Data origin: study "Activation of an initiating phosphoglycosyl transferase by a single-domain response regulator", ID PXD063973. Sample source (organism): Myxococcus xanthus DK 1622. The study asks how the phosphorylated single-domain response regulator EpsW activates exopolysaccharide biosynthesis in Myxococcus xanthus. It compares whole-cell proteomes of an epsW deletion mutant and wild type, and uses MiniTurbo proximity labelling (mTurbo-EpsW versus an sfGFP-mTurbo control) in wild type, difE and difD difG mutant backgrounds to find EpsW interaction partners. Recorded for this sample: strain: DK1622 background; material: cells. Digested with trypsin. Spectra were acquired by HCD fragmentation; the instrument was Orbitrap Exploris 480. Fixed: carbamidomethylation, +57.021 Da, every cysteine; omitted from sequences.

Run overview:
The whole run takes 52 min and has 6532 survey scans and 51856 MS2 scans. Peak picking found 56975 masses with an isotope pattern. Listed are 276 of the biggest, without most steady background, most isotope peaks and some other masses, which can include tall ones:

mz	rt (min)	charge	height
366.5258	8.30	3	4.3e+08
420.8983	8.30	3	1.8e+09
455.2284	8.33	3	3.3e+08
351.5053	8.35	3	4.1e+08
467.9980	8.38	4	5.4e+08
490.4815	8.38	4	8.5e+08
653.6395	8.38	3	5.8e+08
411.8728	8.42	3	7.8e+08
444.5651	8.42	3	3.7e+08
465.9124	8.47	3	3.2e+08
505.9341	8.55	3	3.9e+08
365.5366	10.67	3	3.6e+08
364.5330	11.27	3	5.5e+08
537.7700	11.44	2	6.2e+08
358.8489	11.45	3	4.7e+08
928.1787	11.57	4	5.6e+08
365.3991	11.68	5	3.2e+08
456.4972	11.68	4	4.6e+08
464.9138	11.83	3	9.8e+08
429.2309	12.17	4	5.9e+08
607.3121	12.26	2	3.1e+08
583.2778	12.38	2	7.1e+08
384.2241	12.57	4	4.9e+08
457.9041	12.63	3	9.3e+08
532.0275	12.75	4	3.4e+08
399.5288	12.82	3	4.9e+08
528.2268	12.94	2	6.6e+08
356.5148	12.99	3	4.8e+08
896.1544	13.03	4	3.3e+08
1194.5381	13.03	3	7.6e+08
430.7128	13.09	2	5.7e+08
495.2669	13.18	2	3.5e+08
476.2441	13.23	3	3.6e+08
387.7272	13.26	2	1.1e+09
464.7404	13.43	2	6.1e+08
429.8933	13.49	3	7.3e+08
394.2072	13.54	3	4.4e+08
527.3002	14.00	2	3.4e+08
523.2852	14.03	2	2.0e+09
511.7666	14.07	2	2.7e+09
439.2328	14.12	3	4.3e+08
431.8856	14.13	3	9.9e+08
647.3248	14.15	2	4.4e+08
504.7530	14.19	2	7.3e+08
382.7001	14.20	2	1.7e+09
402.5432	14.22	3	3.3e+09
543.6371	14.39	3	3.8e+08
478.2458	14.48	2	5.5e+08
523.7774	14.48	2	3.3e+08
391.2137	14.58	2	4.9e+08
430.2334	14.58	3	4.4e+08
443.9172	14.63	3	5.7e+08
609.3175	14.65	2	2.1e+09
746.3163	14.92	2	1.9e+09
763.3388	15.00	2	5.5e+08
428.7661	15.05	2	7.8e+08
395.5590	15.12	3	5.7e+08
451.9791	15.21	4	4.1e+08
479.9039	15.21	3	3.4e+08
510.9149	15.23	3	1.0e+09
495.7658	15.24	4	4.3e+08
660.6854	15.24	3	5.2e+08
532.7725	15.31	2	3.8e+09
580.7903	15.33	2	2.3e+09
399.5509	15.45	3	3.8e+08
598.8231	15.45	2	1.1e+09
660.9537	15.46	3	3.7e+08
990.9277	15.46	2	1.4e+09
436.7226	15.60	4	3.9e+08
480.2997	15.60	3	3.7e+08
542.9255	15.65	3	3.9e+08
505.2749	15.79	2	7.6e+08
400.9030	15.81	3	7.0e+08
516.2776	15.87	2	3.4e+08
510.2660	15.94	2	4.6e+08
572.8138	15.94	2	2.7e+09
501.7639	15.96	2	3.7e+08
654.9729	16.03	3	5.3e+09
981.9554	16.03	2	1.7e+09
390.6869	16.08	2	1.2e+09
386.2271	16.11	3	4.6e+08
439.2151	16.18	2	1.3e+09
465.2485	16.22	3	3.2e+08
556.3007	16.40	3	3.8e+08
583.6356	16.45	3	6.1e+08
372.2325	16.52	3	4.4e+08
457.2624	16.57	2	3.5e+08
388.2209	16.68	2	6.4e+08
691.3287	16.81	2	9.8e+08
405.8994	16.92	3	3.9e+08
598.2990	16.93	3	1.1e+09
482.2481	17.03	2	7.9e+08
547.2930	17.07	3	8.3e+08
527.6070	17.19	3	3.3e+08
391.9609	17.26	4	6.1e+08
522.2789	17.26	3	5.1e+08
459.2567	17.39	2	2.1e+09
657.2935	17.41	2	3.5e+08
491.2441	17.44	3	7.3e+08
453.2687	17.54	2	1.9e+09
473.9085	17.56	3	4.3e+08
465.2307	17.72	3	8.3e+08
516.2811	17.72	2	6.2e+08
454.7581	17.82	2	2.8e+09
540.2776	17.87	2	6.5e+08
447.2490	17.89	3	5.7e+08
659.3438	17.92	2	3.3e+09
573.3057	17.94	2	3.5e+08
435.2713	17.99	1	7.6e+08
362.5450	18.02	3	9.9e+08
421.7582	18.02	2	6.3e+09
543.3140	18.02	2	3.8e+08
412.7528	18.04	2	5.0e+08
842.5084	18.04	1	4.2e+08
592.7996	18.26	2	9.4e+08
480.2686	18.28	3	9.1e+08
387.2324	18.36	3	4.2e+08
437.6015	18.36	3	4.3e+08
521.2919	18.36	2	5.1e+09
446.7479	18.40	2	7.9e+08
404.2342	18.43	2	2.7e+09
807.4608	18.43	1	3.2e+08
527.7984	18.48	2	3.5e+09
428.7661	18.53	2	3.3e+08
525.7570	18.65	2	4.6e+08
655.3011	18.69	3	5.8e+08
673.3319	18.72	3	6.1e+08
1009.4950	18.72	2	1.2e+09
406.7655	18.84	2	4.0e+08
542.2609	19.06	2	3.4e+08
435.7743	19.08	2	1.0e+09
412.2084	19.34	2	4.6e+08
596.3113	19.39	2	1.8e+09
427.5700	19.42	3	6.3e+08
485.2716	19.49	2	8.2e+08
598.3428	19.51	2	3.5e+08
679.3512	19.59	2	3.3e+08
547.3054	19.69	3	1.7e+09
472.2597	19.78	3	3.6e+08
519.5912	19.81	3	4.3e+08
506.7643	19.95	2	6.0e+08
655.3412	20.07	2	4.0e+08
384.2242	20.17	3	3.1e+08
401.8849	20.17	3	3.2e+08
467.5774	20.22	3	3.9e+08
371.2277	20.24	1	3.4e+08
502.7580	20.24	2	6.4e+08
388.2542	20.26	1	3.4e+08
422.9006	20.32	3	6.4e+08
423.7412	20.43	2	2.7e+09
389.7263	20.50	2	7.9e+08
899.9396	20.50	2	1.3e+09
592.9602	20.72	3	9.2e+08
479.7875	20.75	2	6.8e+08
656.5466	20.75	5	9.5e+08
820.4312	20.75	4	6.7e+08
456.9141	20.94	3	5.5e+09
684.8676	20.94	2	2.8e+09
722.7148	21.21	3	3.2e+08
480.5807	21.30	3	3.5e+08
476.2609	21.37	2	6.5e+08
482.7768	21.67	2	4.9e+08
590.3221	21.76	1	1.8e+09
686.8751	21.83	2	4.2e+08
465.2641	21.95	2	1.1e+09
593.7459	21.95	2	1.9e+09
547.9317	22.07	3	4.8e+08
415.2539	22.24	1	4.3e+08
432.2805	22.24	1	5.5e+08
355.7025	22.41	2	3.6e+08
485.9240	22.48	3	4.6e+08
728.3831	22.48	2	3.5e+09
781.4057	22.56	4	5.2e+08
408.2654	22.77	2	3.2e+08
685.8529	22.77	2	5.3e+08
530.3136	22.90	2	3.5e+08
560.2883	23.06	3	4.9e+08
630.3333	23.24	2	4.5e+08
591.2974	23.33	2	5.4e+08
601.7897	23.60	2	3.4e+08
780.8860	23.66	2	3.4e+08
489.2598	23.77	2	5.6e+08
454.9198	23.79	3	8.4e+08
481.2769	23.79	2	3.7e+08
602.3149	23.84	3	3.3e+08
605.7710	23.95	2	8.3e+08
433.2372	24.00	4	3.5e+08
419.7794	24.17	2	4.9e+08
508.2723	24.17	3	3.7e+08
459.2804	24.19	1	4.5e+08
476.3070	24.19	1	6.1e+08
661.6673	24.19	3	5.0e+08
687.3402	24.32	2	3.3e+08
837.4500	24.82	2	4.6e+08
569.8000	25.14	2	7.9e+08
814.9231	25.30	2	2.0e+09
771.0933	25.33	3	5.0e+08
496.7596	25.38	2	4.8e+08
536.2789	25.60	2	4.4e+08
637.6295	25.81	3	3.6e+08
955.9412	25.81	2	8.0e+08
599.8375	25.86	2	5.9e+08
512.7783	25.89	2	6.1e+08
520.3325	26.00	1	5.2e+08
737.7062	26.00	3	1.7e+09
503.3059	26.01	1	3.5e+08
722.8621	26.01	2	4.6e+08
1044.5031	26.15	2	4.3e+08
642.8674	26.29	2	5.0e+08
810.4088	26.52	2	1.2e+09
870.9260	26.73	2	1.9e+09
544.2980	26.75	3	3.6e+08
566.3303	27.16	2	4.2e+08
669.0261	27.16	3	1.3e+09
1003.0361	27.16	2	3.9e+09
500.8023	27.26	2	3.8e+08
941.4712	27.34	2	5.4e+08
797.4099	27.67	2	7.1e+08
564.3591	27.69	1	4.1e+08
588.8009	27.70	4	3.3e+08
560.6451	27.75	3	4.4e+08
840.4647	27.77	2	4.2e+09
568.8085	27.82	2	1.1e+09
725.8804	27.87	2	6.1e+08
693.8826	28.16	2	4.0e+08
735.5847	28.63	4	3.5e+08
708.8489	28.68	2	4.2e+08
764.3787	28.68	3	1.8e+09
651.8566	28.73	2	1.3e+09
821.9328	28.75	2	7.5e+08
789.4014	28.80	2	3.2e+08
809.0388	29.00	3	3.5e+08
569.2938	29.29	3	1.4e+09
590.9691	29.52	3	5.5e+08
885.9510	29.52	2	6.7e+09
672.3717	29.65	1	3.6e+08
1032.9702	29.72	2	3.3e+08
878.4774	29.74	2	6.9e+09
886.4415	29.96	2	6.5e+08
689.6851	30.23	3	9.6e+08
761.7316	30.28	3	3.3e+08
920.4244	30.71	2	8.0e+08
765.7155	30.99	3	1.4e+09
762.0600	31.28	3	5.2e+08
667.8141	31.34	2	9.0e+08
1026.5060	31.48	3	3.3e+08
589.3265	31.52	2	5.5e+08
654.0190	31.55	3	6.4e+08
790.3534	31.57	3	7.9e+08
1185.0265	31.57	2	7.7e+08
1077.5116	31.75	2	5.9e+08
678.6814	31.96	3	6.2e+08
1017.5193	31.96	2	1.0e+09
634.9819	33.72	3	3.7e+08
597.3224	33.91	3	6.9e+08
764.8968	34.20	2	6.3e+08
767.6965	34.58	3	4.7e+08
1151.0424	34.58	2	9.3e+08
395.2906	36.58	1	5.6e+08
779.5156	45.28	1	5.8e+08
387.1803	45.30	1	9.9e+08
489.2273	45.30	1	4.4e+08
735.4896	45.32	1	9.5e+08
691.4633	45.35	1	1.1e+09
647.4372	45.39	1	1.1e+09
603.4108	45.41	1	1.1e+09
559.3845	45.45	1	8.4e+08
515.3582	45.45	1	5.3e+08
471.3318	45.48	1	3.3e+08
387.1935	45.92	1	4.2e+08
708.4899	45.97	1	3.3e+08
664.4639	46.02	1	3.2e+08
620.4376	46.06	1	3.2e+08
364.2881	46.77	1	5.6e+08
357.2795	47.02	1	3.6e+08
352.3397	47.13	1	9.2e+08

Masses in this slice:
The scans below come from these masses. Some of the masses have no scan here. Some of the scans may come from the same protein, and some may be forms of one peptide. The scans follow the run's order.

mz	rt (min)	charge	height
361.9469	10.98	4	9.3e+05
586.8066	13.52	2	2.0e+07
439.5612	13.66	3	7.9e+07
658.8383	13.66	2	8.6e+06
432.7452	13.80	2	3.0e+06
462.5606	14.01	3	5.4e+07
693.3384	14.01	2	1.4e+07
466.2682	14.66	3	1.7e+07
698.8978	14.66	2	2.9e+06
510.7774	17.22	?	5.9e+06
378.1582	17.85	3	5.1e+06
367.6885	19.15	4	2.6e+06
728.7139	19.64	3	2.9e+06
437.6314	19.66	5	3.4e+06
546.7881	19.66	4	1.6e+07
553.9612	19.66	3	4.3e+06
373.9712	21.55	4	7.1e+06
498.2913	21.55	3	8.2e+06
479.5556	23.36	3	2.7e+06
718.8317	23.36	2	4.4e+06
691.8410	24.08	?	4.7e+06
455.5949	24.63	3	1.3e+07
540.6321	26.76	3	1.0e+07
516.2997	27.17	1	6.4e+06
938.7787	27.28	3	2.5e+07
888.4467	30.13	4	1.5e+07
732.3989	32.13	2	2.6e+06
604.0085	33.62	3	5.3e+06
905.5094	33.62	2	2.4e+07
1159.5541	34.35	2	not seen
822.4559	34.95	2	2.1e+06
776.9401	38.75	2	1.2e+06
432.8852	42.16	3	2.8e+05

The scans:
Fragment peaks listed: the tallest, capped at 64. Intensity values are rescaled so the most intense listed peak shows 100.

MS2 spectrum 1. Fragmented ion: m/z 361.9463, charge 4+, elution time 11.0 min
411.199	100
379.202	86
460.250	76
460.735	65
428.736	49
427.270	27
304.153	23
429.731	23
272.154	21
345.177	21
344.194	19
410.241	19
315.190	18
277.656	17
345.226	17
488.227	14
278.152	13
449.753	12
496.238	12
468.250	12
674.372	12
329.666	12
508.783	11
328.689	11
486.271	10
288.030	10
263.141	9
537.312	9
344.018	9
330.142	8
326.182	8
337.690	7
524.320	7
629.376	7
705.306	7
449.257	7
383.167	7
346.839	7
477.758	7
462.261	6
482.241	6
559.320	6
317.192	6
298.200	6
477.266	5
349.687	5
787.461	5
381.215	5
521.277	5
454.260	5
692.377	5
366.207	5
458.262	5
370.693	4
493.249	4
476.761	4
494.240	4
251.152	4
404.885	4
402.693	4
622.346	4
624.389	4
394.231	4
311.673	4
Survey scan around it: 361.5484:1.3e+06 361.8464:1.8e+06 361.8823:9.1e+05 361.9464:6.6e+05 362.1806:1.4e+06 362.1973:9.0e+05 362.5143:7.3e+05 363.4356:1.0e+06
Top hit: SGANVTQLHYARK
Match probability: 0.99
Could also be: n/a
From: Phosphomethylpyrimidine synthase (thiC, Q1D4L3)
Fragment annotation: 537.312 -> y4; 674.372 -> y5; 337.690 -> y5++; 787.461 -> y6; 394.231 -> y6++; 458.262 -> y7++; 508.783 -> y8++; 330.142 -> b4; 449.753 -> y7-NH3++; 411.199 -> b5-H2O

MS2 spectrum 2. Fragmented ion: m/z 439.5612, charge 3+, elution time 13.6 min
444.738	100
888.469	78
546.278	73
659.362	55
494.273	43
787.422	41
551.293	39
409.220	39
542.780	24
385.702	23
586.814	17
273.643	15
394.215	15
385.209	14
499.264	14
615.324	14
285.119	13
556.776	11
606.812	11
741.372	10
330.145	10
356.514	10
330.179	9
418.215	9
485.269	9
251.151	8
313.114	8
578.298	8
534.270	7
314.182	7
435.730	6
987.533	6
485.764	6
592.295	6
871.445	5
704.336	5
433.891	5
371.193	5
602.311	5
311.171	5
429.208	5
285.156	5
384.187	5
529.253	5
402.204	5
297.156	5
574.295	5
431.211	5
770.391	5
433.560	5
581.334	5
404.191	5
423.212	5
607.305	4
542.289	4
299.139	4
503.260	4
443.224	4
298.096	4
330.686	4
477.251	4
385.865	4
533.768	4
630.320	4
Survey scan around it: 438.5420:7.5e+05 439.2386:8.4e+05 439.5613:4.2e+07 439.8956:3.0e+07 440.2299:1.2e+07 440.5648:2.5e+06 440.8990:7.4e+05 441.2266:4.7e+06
Relative to scan 1, the neutral mass is about 128.09 Da lighter. The peaks in common include that scan's b4. Moved by the same mass, divided by the ion's charge: that scan's y4 to 409.220 (y3 here), y5 to 546.278 (y4 here), y5++ to 273.643 (y4++ here), y6 to 659.362 (y5 here), y7++ to 394.215 (y6++ here).
Top hit: SGANVTQLHYAR
Match probability: 0.99
Could also be: n/a
From: Phosphomethylpyrimidine synthase (thiC, Q1D4L3)
Fragment annotation: 409.220 -> y3; 546.278 -> y4; 273.643 -> y4++; 659.362 -> y5; 787.422 -> y6; 394.215 -> y6++; 888.469 -> y7; 444.738 -> y7++; 987.533 -> y8; 494.273 -> y8++; 551.293 -> y9++; 586.814 -> y10++; 615.324 -> y11++; 330.145 -> b4; 429.208 -> b5; 529.253 -> y4-NH3; 770.391 -> y6-NH3; 385.702 -> y6-NH3++; 871.445 -> y7-NH3; 435.730 -> y7-H2O++; 485.269 -> y8-H2O++; 485.764 -> y8-NH3++; 542.289 -> y9-H2O++; 542.780 -> y9-NH3++; 578.298 -> y10-NH3++; 606.812 -> y11-NH3++; 313.114 -> b4-NH3; 433.560 -> p-H2O+++; 433.891 -> p-NH3+++; 251.151 -> internal LH; 285.156 -> internal ANV; 443.224 -> internal NVTQ

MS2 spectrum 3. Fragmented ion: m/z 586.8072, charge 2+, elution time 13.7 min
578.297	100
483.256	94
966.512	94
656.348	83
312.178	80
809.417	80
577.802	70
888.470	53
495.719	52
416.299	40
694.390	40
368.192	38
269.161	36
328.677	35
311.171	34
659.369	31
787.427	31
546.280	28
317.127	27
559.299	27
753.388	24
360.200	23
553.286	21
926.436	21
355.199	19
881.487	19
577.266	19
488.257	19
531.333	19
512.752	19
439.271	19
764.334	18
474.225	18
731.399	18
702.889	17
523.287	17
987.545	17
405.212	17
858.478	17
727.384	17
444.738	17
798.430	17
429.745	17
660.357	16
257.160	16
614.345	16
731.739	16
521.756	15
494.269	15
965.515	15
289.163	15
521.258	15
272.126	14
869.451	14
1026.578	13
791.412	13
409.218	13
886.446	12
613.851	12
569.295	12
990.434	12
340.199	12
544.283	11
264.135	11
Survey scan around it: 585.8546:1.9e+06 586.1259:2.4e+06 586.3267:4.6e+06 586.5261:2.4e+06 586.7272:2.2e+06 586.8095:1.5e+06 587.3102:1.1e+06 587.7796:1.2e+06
Against scan 2, the neutral mass is about 144.06 Da lighter. Shared peaks include scan 2's y3, y4, y5, y6, y7, y7++, y8 and y8++.
Top hit: ANVTQLHYAR
Match probability: 0.90
Could also be: n/a
From: Phosphomethylpyrimidine synthase (thiC, Q1D4L3)
Fragment annotation: 409.218 -> y3; 546.280 -> y4; 659.369 -> y5; 787.427 -> y6; 888.470 -> y7; 444.738 -> y7++; 987.545 -> y8; 494.269 -> y8++; 368.192 -> b4-H2O; 257.160 -> a3; 577.802 -> p-H2O++; 578.297 -> p-NH3++

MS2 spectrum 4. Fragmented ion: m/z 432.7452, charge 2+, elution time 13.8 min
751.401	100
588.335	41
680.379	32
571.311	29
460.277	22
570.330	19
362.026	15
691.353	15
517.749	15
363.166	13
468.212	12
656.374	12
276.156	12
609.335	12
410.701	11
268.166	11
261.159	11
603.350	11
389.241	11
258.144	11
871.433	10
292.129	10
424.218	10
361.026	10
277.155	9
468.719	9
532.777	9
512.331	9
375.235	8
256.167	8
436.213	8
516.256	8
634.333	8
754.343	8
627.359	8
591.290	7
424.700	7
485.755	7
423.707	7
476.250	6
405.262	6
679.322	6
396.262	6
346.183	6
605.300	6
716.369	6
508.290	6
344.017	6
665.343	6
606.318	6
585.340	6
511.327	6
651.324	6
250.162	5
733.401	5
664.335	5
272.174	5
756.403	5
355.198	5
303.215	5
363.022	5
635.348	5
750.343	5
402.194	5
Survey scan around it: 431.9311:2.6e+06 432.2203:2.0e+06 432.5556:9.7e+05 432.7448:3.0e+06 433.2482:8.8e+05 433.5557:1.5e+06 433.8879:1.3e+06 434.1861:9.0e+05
Top hit: IYQALEK
Match probability: 0.99
Could also be: n/a
From: Phosphomethylpyrimidine synthase (thiC, Q1D4L3)
Fragment annotation: 276.156 -> y2; 389.241 -> y3; 460.277 -> y4; 588.335 -> y5; 751.401 -> y6; 277.155 -> b2; 476.250 -> b4; 258.144 -> y2-H2O; 570.330 -> y5-H2O; 571.311 -> y5-NH3; 363.166 -> internal YQA

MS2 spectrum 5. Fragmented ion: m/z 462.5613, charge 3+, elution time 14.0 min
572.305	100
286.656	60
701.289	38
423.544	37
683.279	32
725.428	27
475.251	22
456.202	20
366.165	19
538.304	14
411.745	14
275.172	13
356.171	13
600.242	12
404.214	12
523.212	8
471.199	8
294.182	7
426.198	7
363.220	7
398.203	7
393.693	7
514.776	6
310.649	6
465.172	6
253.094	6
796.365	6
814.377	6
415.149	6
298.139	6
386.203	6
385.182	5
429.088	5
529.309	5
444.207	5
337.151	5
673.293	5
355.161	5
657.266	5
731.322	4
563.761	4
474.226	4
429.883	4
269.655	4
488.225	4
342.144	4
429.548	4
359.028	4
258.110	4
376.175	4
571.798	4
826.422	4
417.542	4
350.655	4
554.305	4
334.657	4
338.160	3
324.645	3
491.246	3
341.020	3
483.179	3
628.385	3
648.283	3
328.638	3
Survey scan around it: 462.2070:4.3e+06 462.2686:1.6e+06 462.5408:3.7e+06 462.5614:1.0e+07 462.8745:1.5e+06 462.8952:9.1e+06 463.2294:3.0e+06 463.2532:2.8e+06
Top hit: AFHDETLPAEGAK
Match probability: 0.99
Could also be: n/a
From: Phosphomethylpyrimidine synthase (thiC, Q1D4L3)
Fragment annotation: 275.172 -> y3; 404.214 -> y4; 475.251 -> y5; 572.305 -> y6; 286.656 -> y6++; 356.171 -> b3; 471.199 -> b4; 600.242 -> b5; 701.289 -> b6; 814.377 -> b7; 386.203 -> y4-H2O; 338.160 -> b3-H2O; 683.279 -> b6-H2O; 342.144 -> b6-H2O++; 796.365 -> b7-H2O; 673.293 -> a6; 253.094 -> internal HD; 258.110 -> internal AEG; 298.139 -> internal PAE; 355.161 -> internal PAEG; 426.198 -> internal PAEGA

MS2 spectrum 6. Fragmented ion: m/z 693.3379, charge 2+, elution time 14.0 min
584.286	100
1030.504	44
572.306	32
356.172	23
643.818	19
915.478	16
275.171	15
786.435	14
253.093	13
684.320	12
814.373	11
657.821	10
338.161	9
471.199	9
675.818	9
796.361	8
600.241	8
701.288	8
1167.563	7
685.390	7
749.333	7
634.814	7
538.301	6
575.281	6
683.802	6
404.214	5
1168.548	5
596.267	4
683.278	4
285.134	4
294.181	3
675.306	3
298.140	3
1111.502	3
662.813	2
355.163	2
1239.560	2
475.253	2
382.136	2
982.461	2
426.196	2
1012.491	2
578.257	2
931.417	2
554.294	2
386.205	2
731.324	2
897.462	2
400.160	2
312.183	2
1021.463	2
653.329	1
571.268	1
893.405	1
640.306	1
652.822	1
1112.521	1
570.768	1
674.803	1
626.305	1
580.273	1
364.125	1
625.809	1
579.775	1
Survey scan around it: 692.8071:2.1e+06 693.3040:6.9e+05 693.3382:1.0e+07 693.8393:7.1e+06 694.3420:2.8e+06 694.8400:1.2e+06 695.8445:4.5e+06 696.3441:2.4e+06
Same neutral mass as scan 5, in a different charge state and at about the same time. Shared peaks include scan 5's b4, b5, b6, b7, y3, y4, y5 and y6.
Top hit: AFHDETLPAEGAK
Match probability: 0.99
Could also be: n/a
From: Phosphomethylpyrimidine synthase (thiC, Q1D4L3)
Fragment annotation: 275.171 -> y3; 404.214 -> y4; 475.253 -> y5; 572.306 -> y6; 685.390 -> y7; 786.435 -> y8; 915.478 -> y9; 1030.504 -> y10; 1167.563 -> y11; 584.286 -> y11++; 657.821 -> y12++; 356.172 -> b3; 471.199 -> b4; 600.241 -> b5; 701.288 -> b6; 814.373 -> b7; 982.461 -> b9; 1111.502 -> b10; 1239.560 -> b12; 386.205 -> y4-H2O; 554.294 -> y6-H2O; 897.462 -> y9-H2O; 1012.491 -> y10-H2O; 575.281 -> y11-H2O++; 338.161 -> b3-H2O; 683.278 -> b6-H2O; 796.361 -> b7-H2O; 253.093 -> internal HD; 285.134 -> internal FH; 298.140 -> internal PAE; 355.163 -> internal PAEG; 364.125 -> internal HDE-H2O; 382.136 -> internal HDE; 400.160 -> internal FHD; 426.196 -> internal PAEGA

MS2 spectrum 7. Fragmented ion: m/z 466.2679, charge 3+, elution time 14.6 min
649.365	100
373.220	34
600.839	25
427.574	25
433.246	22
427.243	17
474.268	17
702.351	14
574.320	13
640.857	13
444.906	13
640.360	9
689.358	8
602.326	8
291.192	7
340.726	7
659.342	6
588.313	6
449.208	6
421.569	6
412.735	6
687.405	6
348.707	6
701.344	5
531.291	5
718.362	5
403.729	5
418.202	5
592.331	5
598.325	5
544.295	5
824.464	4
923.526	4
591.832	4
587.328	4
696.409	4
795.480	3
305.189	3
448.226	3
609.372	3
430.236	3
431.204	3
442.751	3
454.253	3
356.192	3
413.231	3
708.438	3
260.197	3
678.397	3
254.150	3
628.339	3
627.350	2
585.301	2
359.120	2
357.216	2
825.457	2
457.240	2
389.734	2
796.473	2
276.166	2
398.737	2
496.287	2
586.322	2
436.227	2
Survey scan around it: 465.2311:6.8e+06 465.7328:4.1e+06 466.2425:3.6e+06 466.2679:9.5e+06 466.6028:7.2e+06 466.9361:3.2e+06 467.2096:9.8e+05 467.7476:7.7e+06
Top hit: VPLREISQTPTR
Match probability: 0.99
Could also be: n/a
From: Phosphomethylpyrimidine synthase (thiC, Q1D4L3)
Fragment annotation: 276.166 -> y2; 373.220 -> y3; 474.268 -> y4; 602.326 -> y5; 689.358 -> y6; 544.295 -> y9++; 600.839 -> y10++; 649.365 -> y11++; 433.246 -> y11+++; 708.438 -> b6; 795.480 -> b7; 923.526 -> b8; 356.192 -> y3-NH3; 457.240 -> y4-NH3; 585.301 -> y5-NH3; 591.832 -> y10-H2O++; 592.331 -> y10-NH3++; 640.360 -> y11-H2O++; 640.857 -> y11-NH3++; 496.287 -> internal PLRE; 609.372 -> internal PLREI; 696.409 -> internal PLREIS

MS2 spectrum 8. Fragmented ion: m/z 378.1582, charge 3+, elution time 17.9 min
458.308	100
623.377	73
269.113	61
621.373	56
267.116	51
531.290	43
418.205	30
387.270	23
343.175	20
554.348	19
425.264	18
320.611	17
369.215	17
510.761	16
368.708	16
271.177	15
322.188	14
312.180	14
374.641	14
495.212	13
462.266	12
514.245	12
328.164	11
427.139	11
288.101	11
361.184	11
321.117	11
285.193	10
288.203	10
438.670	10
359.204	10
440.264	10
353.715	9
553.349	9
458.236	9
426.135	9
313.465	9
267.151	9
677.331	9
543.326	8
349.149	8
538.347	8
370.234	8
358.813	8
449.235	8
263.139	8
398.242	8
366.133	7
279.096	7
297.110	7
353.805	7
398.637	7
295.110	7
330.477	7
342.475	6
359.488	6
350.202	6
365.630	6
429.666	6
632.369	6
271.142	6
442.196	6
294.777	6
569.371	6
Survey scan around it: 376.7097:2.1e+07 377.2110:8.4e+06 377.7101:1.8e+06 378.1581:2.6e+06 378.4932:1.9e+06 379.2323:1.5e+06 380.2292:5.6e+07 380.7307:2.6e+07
Top hit: no peptide assigned

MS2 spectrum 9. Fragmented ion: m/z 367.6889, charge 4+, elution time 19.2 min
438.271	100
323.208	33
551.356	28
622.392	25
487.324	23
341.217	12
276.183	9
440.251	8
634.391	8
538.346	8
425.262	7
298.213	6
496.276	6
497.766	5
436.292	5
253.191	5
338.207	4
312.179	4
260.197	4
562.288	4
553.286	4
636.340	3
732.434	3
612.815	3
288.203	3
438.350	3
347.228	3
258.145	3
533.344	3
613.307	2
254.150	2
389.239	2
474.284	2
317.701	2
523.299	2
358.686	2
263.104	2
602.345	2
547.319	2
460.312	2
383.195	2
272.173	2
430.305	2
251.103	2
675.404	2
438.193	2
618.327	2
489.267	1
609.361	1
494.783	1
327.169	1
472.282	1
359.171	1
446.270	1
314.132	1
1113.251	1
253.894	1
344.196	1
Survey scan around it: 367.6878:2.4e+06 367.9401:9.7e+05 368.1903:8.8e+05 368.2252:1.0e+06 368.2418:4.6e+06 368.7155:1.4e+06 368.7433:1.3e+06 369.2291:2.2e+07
Top hit: TAATEDFGHILHR
Match probability: 0.90
Could also be: n/a
From: Oxygen-dependent FAD-linked oxidoreductase (MXAN_6144, Q1CZ98)
Fragment annotation: 312.179 -> y2; 425.262 -> y3; 538.346 -> y4; 675.404 -> y5; 338.207 -> y5++; 732.434 -> y6; 440.251 -> y7++; 497.766 -> y8++; 562.288 -> y9++; 612.815 -> y10++; 553.286 -> y9-H2O++; 327.169 -> b4-H2O

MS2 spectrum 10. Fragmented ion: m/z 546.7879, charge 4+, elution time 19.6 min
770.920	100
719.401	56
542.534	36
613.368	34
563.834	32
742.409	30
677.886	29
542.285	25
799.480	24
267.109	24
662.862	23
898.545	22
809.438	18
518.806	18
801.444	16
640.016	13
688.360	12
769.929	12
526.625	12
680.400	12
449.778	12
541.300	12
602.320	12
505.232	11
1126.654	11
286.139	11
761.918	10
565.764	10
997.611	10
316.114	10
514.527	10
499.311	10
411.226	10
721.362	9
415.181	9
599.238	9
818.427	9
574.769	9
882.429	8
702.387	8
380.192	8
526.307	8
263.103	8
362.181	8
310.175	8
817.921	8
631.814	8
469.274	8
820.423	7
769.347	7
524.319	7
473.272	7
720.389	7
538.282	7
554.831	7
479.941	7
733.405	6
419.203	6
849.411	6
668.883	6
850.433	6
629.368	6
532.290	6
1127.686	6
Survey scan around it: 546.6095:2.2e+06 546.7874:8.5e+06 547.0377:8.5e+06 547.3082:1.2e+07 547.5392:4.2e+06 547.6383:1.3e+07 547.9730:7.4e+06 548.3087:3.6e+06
Top hit: EHLGLPDRDDVKEGVITYK
Match probability: 0.99
Could also be: n/a
From: Phosphomethylpyrimidine synthase (thiC, Q1D4L3)
Fragment annotation: 310.175 -> y2; 411.226 -> y3; 680.400 -> y6; 809.438 -> y7; 469.274 -> y8++; 518.806 -> y9++; 817.921 -> y14++; 602.320 -> y16+++; 640.016 -> y17+++; 514.527 -> y18++++; 267.109 -> b2; 380.192 -> b3; 574.769 -> b10++; 688.360 -> b12++; 362.181 -> b3-H2O; 419.203 -> b4-H2O; 532.290 -> b5-H2O; 565.764 -> b10-H2O++; 542.285 -> p-H2O++++; 542.534 -> p-NH3++++; 599.238 -> internal PDRDD; 818.427 -> y14++ isotope
Probably co-isolated: VGEEVEVVGLRPTQK/3 at m/z 547.30, with 286.139 -> b3; 415.181 -> b4; 473.272 -> y4; 799.480 -> y7; 898.545 -> y8; 997.611 -> y9; 1126.654 -> y10

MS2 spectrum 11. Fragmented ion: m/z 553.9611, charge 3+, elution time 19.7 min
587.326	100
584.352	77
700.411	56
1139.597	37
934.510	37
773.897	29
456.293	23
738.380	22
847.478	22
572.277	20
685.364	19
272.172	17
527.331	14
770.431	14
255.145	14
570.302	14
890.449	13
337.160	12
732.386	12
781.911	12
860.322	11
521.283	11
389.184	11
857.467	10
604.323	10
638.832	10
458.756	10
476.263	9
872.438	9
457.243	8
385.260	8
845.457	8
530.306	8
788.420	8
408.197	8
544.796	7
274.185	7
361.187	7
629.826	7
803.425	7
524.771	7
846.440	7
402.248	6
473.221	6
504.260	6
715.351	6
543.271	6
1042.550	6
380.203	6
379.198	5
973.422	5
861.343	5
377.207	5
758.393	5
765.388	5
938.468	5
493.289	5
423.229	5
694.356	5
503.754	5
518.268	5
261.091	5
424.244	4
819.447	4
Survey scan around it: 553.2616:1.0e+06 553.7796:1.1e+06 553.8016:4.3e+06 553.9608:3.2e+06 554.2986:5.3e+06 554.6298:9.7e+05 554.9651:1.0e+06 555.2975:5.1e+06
Top hit: LAAQHPGQSWGAAIPR
Match probability: 0.99
Could also be: n/a
From: Phosphomethylpyrimidine synthase (thiC, Q1D4L3)
Fragment annotation: 272.172 -> y2; 385.260 -> y3; 456.293 -> y4; 527.331 -> y5; 584.352 -> y6; 770.431 -> y7; 857.467 -> y8; 1042.550 -> y10; 1139.597 -> y11; 570.302 -> y11++; 638.832 -> y12++; 738.380 -> y14++; 773.897 -> y15++; 521.283 -> b5; 890.449 -> b9; 255.145 -> y2-NH3; 377.207 -> y7-NH3++; 629.826 -> y12-H2O++; 765.388 -> y15-NH3++; 504.260 -> b5-NH3; 872.438 -> b9-H2O; 493.289 -> a5; 337.160 -> internal AQH; 408.197 -> internal AAQH

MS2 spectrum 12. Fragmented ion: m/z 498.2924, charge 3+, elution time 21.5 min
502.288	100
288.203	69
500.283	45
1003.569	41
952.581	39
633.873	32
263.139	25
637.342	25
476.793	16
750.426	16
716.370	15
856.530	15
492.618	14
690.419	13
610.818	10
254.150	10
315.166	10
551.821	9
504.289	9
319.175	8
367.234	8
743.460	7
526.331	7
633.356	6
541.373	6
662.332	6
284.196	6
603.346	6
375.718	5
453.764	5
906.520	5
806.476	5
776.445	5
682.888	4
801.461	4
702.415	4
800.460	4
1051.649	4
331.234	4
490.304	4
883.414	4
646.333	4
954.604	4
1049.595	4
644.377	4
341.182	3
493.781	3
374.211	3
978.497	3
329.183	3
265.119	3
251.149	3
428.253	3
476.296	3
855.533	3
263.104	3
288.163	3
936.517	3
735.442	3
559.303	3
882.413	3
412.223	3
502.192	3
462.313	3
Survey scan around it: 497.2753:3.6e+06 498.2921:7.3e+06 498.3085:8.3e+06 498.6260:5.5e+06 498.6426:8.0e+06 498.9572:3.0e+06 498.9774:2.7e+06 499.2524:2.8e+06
Top hit: KVYVPGVLHPDLR
Match probability: 0.99
Could also be: n/a
From: Phosphomethylpyrimidine synthase (thiC, Q1D4L3)
Fragment annotation: 288.203 -> y2; 500.283 -> y4; 637.342 -> y5; 319.175 -> y5++; 750.426 -> y6; 375.718 -> y6++; 906.520 -> y8; 453.764 -> y8++; 1003.569 -> y9; 502.288 -> y9++; 551.821 -> y10++; 633.356 -> y11++; 682.888 -> y12++; 490.304 -> b4; 644.377 -> b6; 856.530 -> b8; 374.211 -> b3-NH3; 492.618 -> p-NH3+++; 251.149 -> internal LH; 254.150 -> internal VPG; 263.139 -> internal VY; 367.234 -> internal PGVL
Probably co-isolated: LLSQVPDKAPIIAK/3 at m/z 498.31, with 331.234 -> y3; 541.373 -> y5; 855.533 -> y8; 952.581 -> y9; 1049.595 -> b10; 1051.649 -> y10

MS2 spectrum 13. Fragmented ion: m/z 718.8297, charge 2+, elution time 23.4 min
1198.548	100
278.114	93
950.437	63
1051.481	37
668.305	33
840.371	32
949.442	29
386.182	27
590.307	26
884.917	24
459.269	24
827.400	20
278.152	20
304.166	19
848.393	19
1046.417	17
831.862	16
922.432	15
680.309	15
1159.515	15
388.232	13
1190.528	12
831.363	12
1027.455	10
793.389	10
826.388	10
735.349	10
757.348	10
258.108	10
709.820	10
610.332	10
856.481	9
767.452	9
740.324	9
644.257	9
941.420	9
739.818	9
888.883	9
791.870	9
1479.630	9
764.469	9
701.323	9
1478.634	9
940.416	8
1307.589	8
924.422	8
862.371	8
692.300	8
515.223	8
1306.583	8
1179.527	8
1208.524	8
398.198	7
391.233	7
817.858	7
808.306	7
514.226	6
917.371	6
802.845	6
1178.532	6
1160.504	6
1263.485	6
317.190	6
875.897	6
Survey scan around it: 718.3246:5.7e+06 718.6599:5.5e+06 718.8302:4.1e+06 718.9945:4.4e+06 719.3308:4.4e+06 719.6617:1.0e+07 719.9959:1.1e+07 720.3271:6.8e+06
Top hit: THFEEICEIMK
Match probability: 0.99
Could also be: n/a
From: Phosphomethylpyrimidine synthase (thiC, Q1D4L3)
Fragment annotation: 278.152 -> y2; 391.233 -> y3; 680.309 -> y5; 793.389 -> y6; 922.432 -> y7; 1051.481 -> y8; 1198.548 -> y9; 668.305 -> y10++; 386.182 -> b3; 515.223 -> b4; 644.257 -> b5; 757.348 -> b6; 917.371 -> b7; 1046.417 -> b8; 1159.515 -> b9; 709.820 -> p-H2O++

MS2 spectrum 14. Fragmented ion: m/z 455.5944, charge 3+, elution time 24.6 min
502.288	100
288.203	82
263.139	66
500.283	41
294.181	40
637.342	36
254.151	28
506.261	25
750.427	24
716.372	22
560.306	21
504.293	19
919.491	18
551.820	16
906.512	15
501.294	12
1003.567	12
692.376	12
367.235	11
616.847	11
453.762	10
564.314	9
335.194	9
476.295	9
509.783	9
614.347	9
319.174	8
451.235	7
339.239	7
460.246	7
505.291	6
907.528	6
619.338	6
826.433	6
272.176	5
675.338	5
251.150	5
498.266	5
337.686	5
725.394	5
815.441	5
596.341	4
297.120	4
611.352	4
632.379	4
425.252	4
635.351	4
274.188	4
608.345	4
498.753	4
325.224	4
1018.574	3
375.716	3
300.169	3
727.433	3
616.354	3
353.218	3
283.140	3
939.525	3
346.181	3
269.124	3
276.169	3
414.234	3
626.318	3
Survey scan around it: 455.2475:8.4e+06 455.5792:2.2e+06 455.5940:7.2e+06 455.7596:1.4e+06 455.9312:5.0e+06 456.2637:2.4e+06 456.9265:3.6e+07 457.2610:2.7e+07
Against scan 12, the neutral mass is about 128.09 Da lighter. Recurring here: scan 12's y5++, y6, y6++, y8, y8++, y9, y9++ and y10++.
Top hit: VYVPGVLHPDLR
Match probability: 0.99
Could also be: n/a
From: Phosphomethylpyrimidine synthase (thiC, Q1D4L3)
Fragment annotation: 288.203 -> y2; 500.283 -> y4; 637.342 -> y5; 319.174 -> y5++; 750.427 -> y6; 375.716 -> y6++; 425.252 -> y7++; 906.512 -> y8; 453.762 -> y8++; 1003.567 -> y9; 502.288 -> y9++; 335.194 -> y9+++; 551.820 -> y10++; 263.139 -> b2; 498.266 -> b5-H2O; 251.150 -> internal LH; 254.151 -> internal VPG; 353.218 -> internal VPGV; 367.235 -> internal PGVL; 504.293 -> internal PGVLH

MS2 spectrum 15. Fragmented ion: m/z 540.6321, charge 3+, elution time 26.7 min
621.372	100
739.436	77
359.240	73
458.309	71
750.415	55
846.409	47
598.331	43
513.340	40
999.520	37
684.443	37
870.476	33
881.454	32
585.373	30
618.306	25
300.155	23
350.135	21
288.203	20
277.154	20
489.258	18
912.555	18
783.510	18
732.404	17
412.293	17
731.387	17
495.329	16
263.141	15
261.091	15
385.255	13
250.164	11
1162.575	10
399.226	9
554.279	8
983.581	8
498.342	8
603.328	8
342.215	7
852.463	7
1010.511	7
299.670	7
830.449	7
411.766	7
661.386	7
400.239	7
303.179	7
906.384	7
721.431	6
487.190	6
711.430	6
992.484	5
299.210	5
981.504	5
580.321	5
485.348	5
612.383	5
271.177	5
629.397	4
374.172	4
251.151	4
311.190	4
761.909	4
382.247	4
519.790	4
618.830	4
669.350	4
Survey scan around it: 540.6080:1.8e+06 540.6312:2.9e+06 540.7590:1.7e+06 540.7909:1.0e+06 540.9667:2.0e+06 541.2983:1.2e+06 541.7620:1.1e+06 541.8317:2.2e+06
Top hit: KGIITPEMEYVALR
Match probability: 0.99
Could also be: n/a
From: Phosphomethylpyrimidine synthase (thiC, Q1D4L3)
Fragment annotation: 288.203 -> y2; 359.240 -> y3; 458.309 -> y4; 621.372 -> y5; 311.190 -> y5++; 750.415 -> y6; 881.454 -> y7; 554.279 -> y9++; 299.210 -> b3; 412.293 -> b4; 513.340 -> b5; 739.436 -> b7; 870.476 -> b8; 999.520 -> b9; 1162.575 -> b10; 271.177 -> y2-NH3; 342.215 -> y3-NH3; 732.404 -> y6-H2O; 992.484 -> y8-H2O; 495.329 -> b5-H2O; 721.431 -> b7-H2O; 852.463 -> b8-H2O; 981.504 -> b9-H2O; 485.348 -> a5; 261.091 -> internal EM; 263.141 -> internal YV; 487.190 -> internal PEME
Probably co-isolated: SFDIEWGAR/2 at m/z 540.76, with 303.179 -> y3; 350.135 -> b3; 489.258 -> y4; 731.387 -> y6; 846.409 -> y7

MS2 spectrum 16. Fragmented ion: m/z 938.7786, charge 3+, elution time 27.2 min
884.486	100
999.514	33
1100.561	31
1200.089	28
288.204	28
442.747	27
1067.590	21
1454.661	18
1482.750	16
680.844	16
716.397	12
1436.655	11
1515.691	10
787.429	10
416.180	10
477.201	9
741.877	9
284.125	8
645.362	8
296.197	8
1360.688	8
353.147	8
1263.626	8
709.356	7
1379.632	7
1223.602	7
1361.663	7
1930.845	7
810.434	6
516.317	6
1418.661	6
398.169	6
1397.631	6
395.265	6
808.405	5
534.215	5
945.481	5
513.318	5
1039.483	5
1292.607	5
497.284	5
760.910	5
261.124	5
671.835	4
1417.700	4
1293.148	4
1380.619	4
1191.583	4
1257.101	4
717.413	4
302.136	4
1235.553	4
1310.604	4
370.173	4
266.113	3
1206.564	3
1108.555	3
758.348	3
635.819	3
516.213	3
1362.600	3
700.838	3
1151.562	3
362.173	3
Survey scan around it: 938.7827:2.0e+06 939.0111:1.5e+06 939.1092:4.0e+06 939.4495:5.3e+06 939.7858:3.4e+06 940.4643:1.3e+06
Top hit: ETANPPVHVYDSSGPYTDPAAELDLR
Match probability: 0.99
Could also be: n/a
From: Phosphomethylpyrimidine synthase (thiC, Q1D4L3)
Fragment annotation: 288.204 -> y2; 516.317 -> y4; 645.362 -> y5; 716.397 -> y6; 787.429 -> y7; 884.486 -> y8; 442.747 -> y8++; 999.514 -> y9; 1100.561 -> y10; 1263.626 -> y11; 1360.688 -> y12; 680.844 -> y12++; 1417.700 -> y13; 1151.562 -> y21++; 1200.089 -> y22++; 1257.101 -> y23++; 1292.607 -> y24++; 302.136 -> b3; 416.180 -> b4; 709.356 -> b7; 945.481 -> b9; 1108.555 -> b10; 1310.604 -> b12; 1397.631 -> b13; 1454.661 -> b14; 1930.845 -> b18; 1206.564 -> b23++; 671.835 -> y12-H2O++; 700.838 -> y13-NH3++; 1191.583 -> y22-NH3++; 284.125 -> b3-H2O; 398.169 -> b4-H2O; 1379.632 -> b13-H2O; 1380.619 -> b13-NH3; 1436.655 -> b14-H2O; 261.124 -> internal PY; 362.173 -> internal PYT; 477.201 -> internal PYTD

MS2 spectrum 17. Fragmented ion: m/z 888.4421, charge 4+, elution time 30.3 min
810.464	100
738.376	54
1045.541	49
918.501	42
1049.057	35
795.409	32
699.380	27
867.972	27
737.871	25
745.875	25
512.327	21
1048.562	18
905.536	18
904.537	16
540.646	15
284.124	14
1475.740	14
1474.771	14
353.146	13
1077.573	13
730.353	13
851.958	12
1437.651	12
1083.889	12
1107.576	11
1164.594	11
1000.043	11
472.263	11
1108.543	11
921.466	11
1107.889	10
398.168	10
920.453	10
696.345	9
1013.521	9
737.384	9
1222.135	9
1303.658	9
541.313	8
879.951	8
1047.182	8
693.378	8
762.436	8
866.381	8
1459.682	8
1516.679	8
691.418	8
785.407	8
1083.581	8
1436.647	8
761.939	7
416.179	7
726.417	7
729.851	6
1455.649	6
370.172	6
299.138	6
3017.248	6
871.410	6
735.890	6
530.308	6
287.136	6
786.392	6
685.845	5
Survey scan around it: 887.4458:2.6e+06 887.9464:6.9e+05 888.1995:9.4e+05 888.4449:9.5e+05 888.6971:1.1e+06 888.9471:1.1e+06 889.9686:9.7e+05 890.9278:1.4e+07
Top hit: unidentified

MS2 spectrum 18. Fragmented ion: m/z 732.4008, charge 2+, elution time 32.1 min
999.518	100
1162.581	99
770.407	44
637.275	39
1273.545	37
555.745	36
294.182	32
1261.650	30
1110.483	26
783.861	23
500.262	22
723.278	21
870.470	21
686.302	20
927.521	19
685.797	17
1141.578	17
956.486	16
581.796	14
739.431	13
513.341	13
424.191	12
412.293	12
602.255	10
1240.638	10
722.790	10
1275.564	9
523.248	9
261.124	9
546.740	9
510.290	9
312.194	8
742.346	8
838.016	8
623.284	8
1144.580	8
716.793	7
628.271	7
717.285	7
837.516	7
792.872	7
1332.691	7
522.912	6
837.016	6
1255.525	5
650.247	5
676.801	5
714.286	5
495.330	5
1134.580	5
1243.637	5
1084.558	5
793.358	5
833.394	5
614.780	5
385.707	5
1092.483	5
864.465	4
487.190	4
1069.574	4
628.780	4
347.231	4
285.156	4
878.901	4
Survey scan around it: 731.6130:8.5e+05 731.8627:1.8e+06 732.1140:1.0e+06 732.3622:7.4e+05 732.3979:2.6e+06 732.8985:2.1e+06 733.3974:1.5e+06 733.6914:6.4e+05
Against scan 15, the neutral mass is about 156.09 Da lighter. Recurring here: that scan's b4, b5, b7, b8, b9 and b10.
Top hit: KGIITPEMEYVAL
Match probability: 0.90
Could also be: n/a
From: Phosphomethylpyrimidine synthase (thiC, Q1D4L3)
Fragment annotation: 412.293 -> b4; 513.341 -> b5; 739.431 -> b7; 870.470 -> b8; 999.518 -> b9; 500.262 -> b9++; 1162.581 -> b10; 581.796 -> b10++; 1261.650 -> b11; 1332.691 -> b12; 495.330 -> b5-H2O; 1144.580 -> b10-H2O; 1243.637 -> b11-H2O; 1134.580 -> a10; 294.182 -> internal ITP-H2O; 312.194 -> internal ITP; 650.247 -> internal PEMEY

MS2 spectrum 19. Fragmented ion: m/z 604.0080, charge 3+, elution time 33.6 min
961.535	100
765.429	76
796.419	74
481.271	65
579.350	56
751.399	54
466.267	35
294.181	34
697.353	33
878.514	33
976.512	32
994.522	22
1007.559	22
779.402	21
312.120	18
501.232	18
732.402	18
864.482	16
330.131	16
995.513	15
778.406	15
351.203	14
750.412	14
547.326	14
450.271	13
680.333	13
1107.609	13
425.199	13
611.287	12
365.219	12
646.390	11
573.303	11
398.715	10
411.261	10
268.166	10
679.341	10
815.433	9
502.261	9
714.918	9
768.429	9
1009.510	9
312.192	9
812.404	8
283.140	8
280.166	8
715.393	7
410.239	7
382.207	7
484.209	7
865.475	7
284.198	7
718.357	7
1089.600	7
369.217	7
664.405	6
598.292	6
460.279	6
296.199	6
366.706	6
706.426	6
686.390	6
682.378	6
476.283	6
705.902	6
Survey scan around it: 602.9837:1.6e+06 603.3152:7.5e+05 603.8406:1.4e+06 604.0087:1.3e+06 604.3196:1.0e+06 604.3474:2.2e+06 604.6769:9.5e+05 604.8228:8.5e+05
Top hit: NAPVPIGTVPIYQALEK
Match probability: 0.90
Could also be: n/a
From: Phosphomethylpyrimidine synthase (thiC, Q1D4L3)
Fragment annotation: 460.279 -> y4; 751.399 -> y6; 864.482 -> y7; 961.535 -> y8; 481.271 -> y8++; 283.140 -> b3; 382.207 -> b4; 750.412 -> b8; 705.902 -> y13-H2O++; 732.402 -> b8-H2O; 268.166 -> internal APV; 411.261 -> internal TVPI; 573.303 -> internal PIYQA; 686.390 -> internal PIYQAL
Probably co-isolated: EAELWLTAFK/2 at m/z 604.32, with 294.181 -> y2; 330.131 -> b3; 365.219 -> y3; 466.267 -> y4; 579.350 -> y5; 765.429 -> y6; 878.514 -> y7; 1007.559 -> y8

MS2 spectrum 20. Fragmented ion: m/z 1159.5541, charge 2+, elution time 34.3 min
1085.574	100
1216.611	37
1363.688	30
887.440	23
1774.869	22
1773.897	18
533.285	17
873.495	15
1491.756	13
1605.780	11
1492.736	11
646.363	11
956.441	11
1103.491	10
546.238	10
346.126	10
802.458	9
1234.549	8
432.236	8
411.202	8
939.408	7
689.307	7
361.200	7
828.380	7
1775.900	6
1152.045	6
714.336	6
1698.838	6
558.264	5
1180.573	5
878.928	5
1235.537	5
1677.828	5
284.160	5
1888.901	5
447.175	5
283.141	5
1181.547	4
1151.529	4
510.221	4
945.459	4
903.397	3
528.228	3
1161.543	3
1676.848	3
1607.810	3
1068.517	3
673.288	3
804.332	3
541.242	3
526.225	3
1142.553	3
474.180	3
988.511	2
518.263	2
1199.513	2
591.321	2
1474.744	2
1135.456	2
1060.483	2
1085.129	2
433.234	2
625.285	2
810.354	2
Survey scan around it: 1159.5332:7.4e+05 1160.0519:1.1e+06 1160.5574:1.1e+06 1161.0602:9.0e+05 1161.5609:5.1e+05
Top hit: not identified

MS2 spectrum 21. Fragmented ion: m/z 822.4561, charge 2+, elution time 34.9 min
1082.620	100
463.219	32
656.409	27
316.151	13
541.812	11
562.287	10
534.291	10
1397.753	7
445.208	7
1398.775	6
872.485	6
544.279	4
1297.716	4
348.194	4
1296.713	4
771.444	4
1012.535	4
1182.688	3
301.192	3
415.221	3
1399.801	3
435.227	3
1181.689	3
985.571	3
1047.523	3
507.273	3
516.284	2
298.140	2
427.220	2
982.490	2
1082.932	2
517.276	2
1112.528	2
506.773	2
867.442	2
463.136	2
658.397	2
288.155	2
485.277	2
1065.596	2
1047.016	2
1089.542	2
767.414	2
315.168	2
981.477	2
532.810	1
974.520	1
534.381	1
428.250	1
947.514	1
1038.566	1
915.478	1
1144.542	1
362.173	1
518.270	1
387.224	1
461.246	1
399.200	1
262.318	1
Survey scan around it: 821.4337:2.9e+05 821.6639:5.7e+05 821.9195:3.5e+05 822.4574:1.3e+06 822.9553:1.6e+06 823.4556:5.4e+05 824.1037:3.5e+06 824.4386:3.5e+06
Top hit: FVTDVPLTDPLTGLR
Match probability: 0.99
Could also be: n/a
From: Pristinamycin I synthase 3 (MXAN_1023, Q1DDI9)
Fragment annotation: 656.409 -> y6; 771.444 -> y7; 872.485 -> y8; 985.571 -> y9; 1082.620 -> y10; 541.812 -> y10++; 1181.689 -> y11; 1296.713 -> y12; 1397.753 -> y13; 348.194 -> b3; 463.219 -> b4; 562.287 -> b5; 1065.596 -> y10-NH3; 532.810 -> y10-H2O++; 445.208 -> b4-H2O; 544.279 -> b5-H2O; 435.227 -> a4; 534.291 -> a5; 298.140 -> internal VTD-H2O; 316.151 -> internal VTD; 415.221 -> internal VTDV; 427.220 -> internal PLTD; 1182.688 -> y11 isotope; 1297.716 -> y12 isotope

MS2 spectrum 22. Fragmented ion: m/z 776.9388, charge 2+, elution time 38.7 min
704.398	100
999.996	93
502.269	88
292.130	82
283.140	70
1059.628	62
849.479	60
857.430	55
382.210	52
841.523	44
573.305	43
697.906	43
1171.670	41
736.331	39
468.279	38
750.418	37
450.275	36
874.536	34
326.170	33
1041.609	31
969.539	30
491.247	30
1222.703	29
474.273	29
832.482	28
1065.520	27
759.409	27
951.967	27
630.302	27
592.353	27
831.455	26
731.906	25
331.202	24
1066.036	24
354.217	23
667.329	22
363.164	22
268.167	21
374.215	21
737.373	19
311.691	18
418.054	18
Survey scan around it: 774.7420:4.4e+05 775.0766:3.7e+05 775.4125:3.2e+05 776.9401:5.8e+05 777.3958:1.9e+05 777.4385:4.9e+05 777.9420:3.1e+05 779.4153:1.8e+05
Compared with scan 19, this peptide measures about 257.14 Da lighter. The peaks in common include scan 19's b3, b4 and b8. Shifted by that mass: scan 19's y8 to 704.398 (y6 here).
Top hit: NAPVPIGTVPIYQAL
Match probability: 0.99
Could also be: n/a
From: Phosphomethylpyrimidine synthase (thiC, Q1D4L3)
Fragment annotation: 331.202 -> y3; 704.398 -> y6; 1171.670 -> y11; 283.140 -> b3; 382.210 -> b4; 592.353 -> b6; 750.418 -> b8; 849.479 -> b9; 1059.628 -> b11; 1222.703 -> b12; 1041.609 -> b11-H2O; 354.217 -> a4; 268.167 -> internal APV; 502.269 -> internal PIYQ; 573.305 -> internal PIYQA

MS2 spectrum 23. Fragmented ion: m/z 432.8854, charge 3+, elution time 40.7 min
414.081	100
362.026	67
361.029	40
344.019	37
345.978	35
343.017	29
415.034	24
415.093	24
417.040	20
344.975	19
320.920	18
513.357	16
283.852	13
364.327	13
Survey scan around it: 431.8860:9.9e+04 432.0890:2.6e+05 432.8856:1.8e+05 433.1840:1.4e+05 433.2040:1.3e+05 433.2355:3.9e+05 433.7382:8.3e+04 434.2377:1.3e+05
Top hit: no reliable match

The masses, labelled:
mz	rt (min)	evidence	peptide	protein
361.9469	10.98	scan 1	SGANVTQLHYARK	thiC
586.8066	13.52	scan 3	ANVTQLHYAR	thiC
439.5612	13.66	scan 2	SGANVTQLHYAR	thiC
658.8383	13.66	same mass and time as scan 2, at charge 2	SGANVTQLHYAR	thiC
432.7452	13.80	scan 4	IYQALEK	thiC
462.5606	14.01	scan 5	AFHDETLPAEGAK	thiC
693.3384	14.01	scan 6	AFHDETLPAEGAK	thiC
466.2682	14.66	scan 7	VPLREISQTPTR	thiC
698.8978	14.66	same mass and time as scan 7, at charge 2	VPLREISQTPTR	thiC
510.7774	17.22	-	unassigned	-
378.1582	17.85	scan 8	unassigned	-
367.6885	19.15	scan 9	TAATEDFGHILHR	Oxygen-dependent FAD-linked oxidoreductase (Q1CZ98)
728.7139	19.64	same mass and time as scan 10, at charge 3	EHLGLPDRDDVKEGVITYK	thiC
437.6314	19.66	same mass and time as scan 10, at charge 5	EHLGLPDRDDVKEGVITYK	thiC
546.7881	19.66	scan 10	EHLGLPDRDDVKEGVITYK	thiC
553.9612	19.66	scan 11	LAAQHPGQSWGAAIPR	thiC
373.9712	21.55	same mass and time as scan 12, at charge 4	KVYVPGVLHPDLR	thiC
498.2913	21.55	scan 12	KVYVPGVLHPDLR	thiC
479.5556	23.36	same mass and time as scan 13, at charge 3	THFEEICEIMK	thiC
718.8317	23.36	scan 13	THFEEICEIMK	thiC
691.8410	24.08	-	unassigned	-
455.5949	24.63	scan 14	VYVPGVLHPDLR	thiC
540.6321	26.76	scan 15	KGIITPEMEYVALR	thiC
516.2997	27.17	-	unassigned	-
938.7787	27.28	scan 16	ETANPPVHVYDSSGPYTDPAAELDLR	thiC
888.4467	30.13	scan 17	unassigned	-
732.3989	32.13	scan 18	KGIITPEMEYVAL	thiC
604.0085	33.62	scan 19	NAPVPIGTVPIYQALEK	thiC
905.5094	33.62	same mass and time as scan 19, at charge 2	NAPVPIGTVPIYQALEK	thiC
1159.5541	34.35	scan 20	unassigned	-
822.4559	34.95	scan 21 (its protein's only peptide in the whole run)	FVTDVPLTDPLTGLR	Pristinamycin I synthase 3 (Q1DDI9) (rests on one peptide)
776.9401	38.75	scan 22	NAPVPIGTVPIYQAL	thiC
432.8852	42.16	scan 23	unassigned	-

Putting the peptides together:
- Scans 1, 2, 3, 4, 5, 6, 7, 10, 11, 12, 13, 14, 15, 16, 18, 19 and 22: 16 peptides of Phosphomethylpyrimidine synthase (thiC, Q1D4L3). These scans cover residues 28-52, 61-86, 139-164, 173-188, 278-294, 366-376, 492-510 and 556-568 of its 624 residues.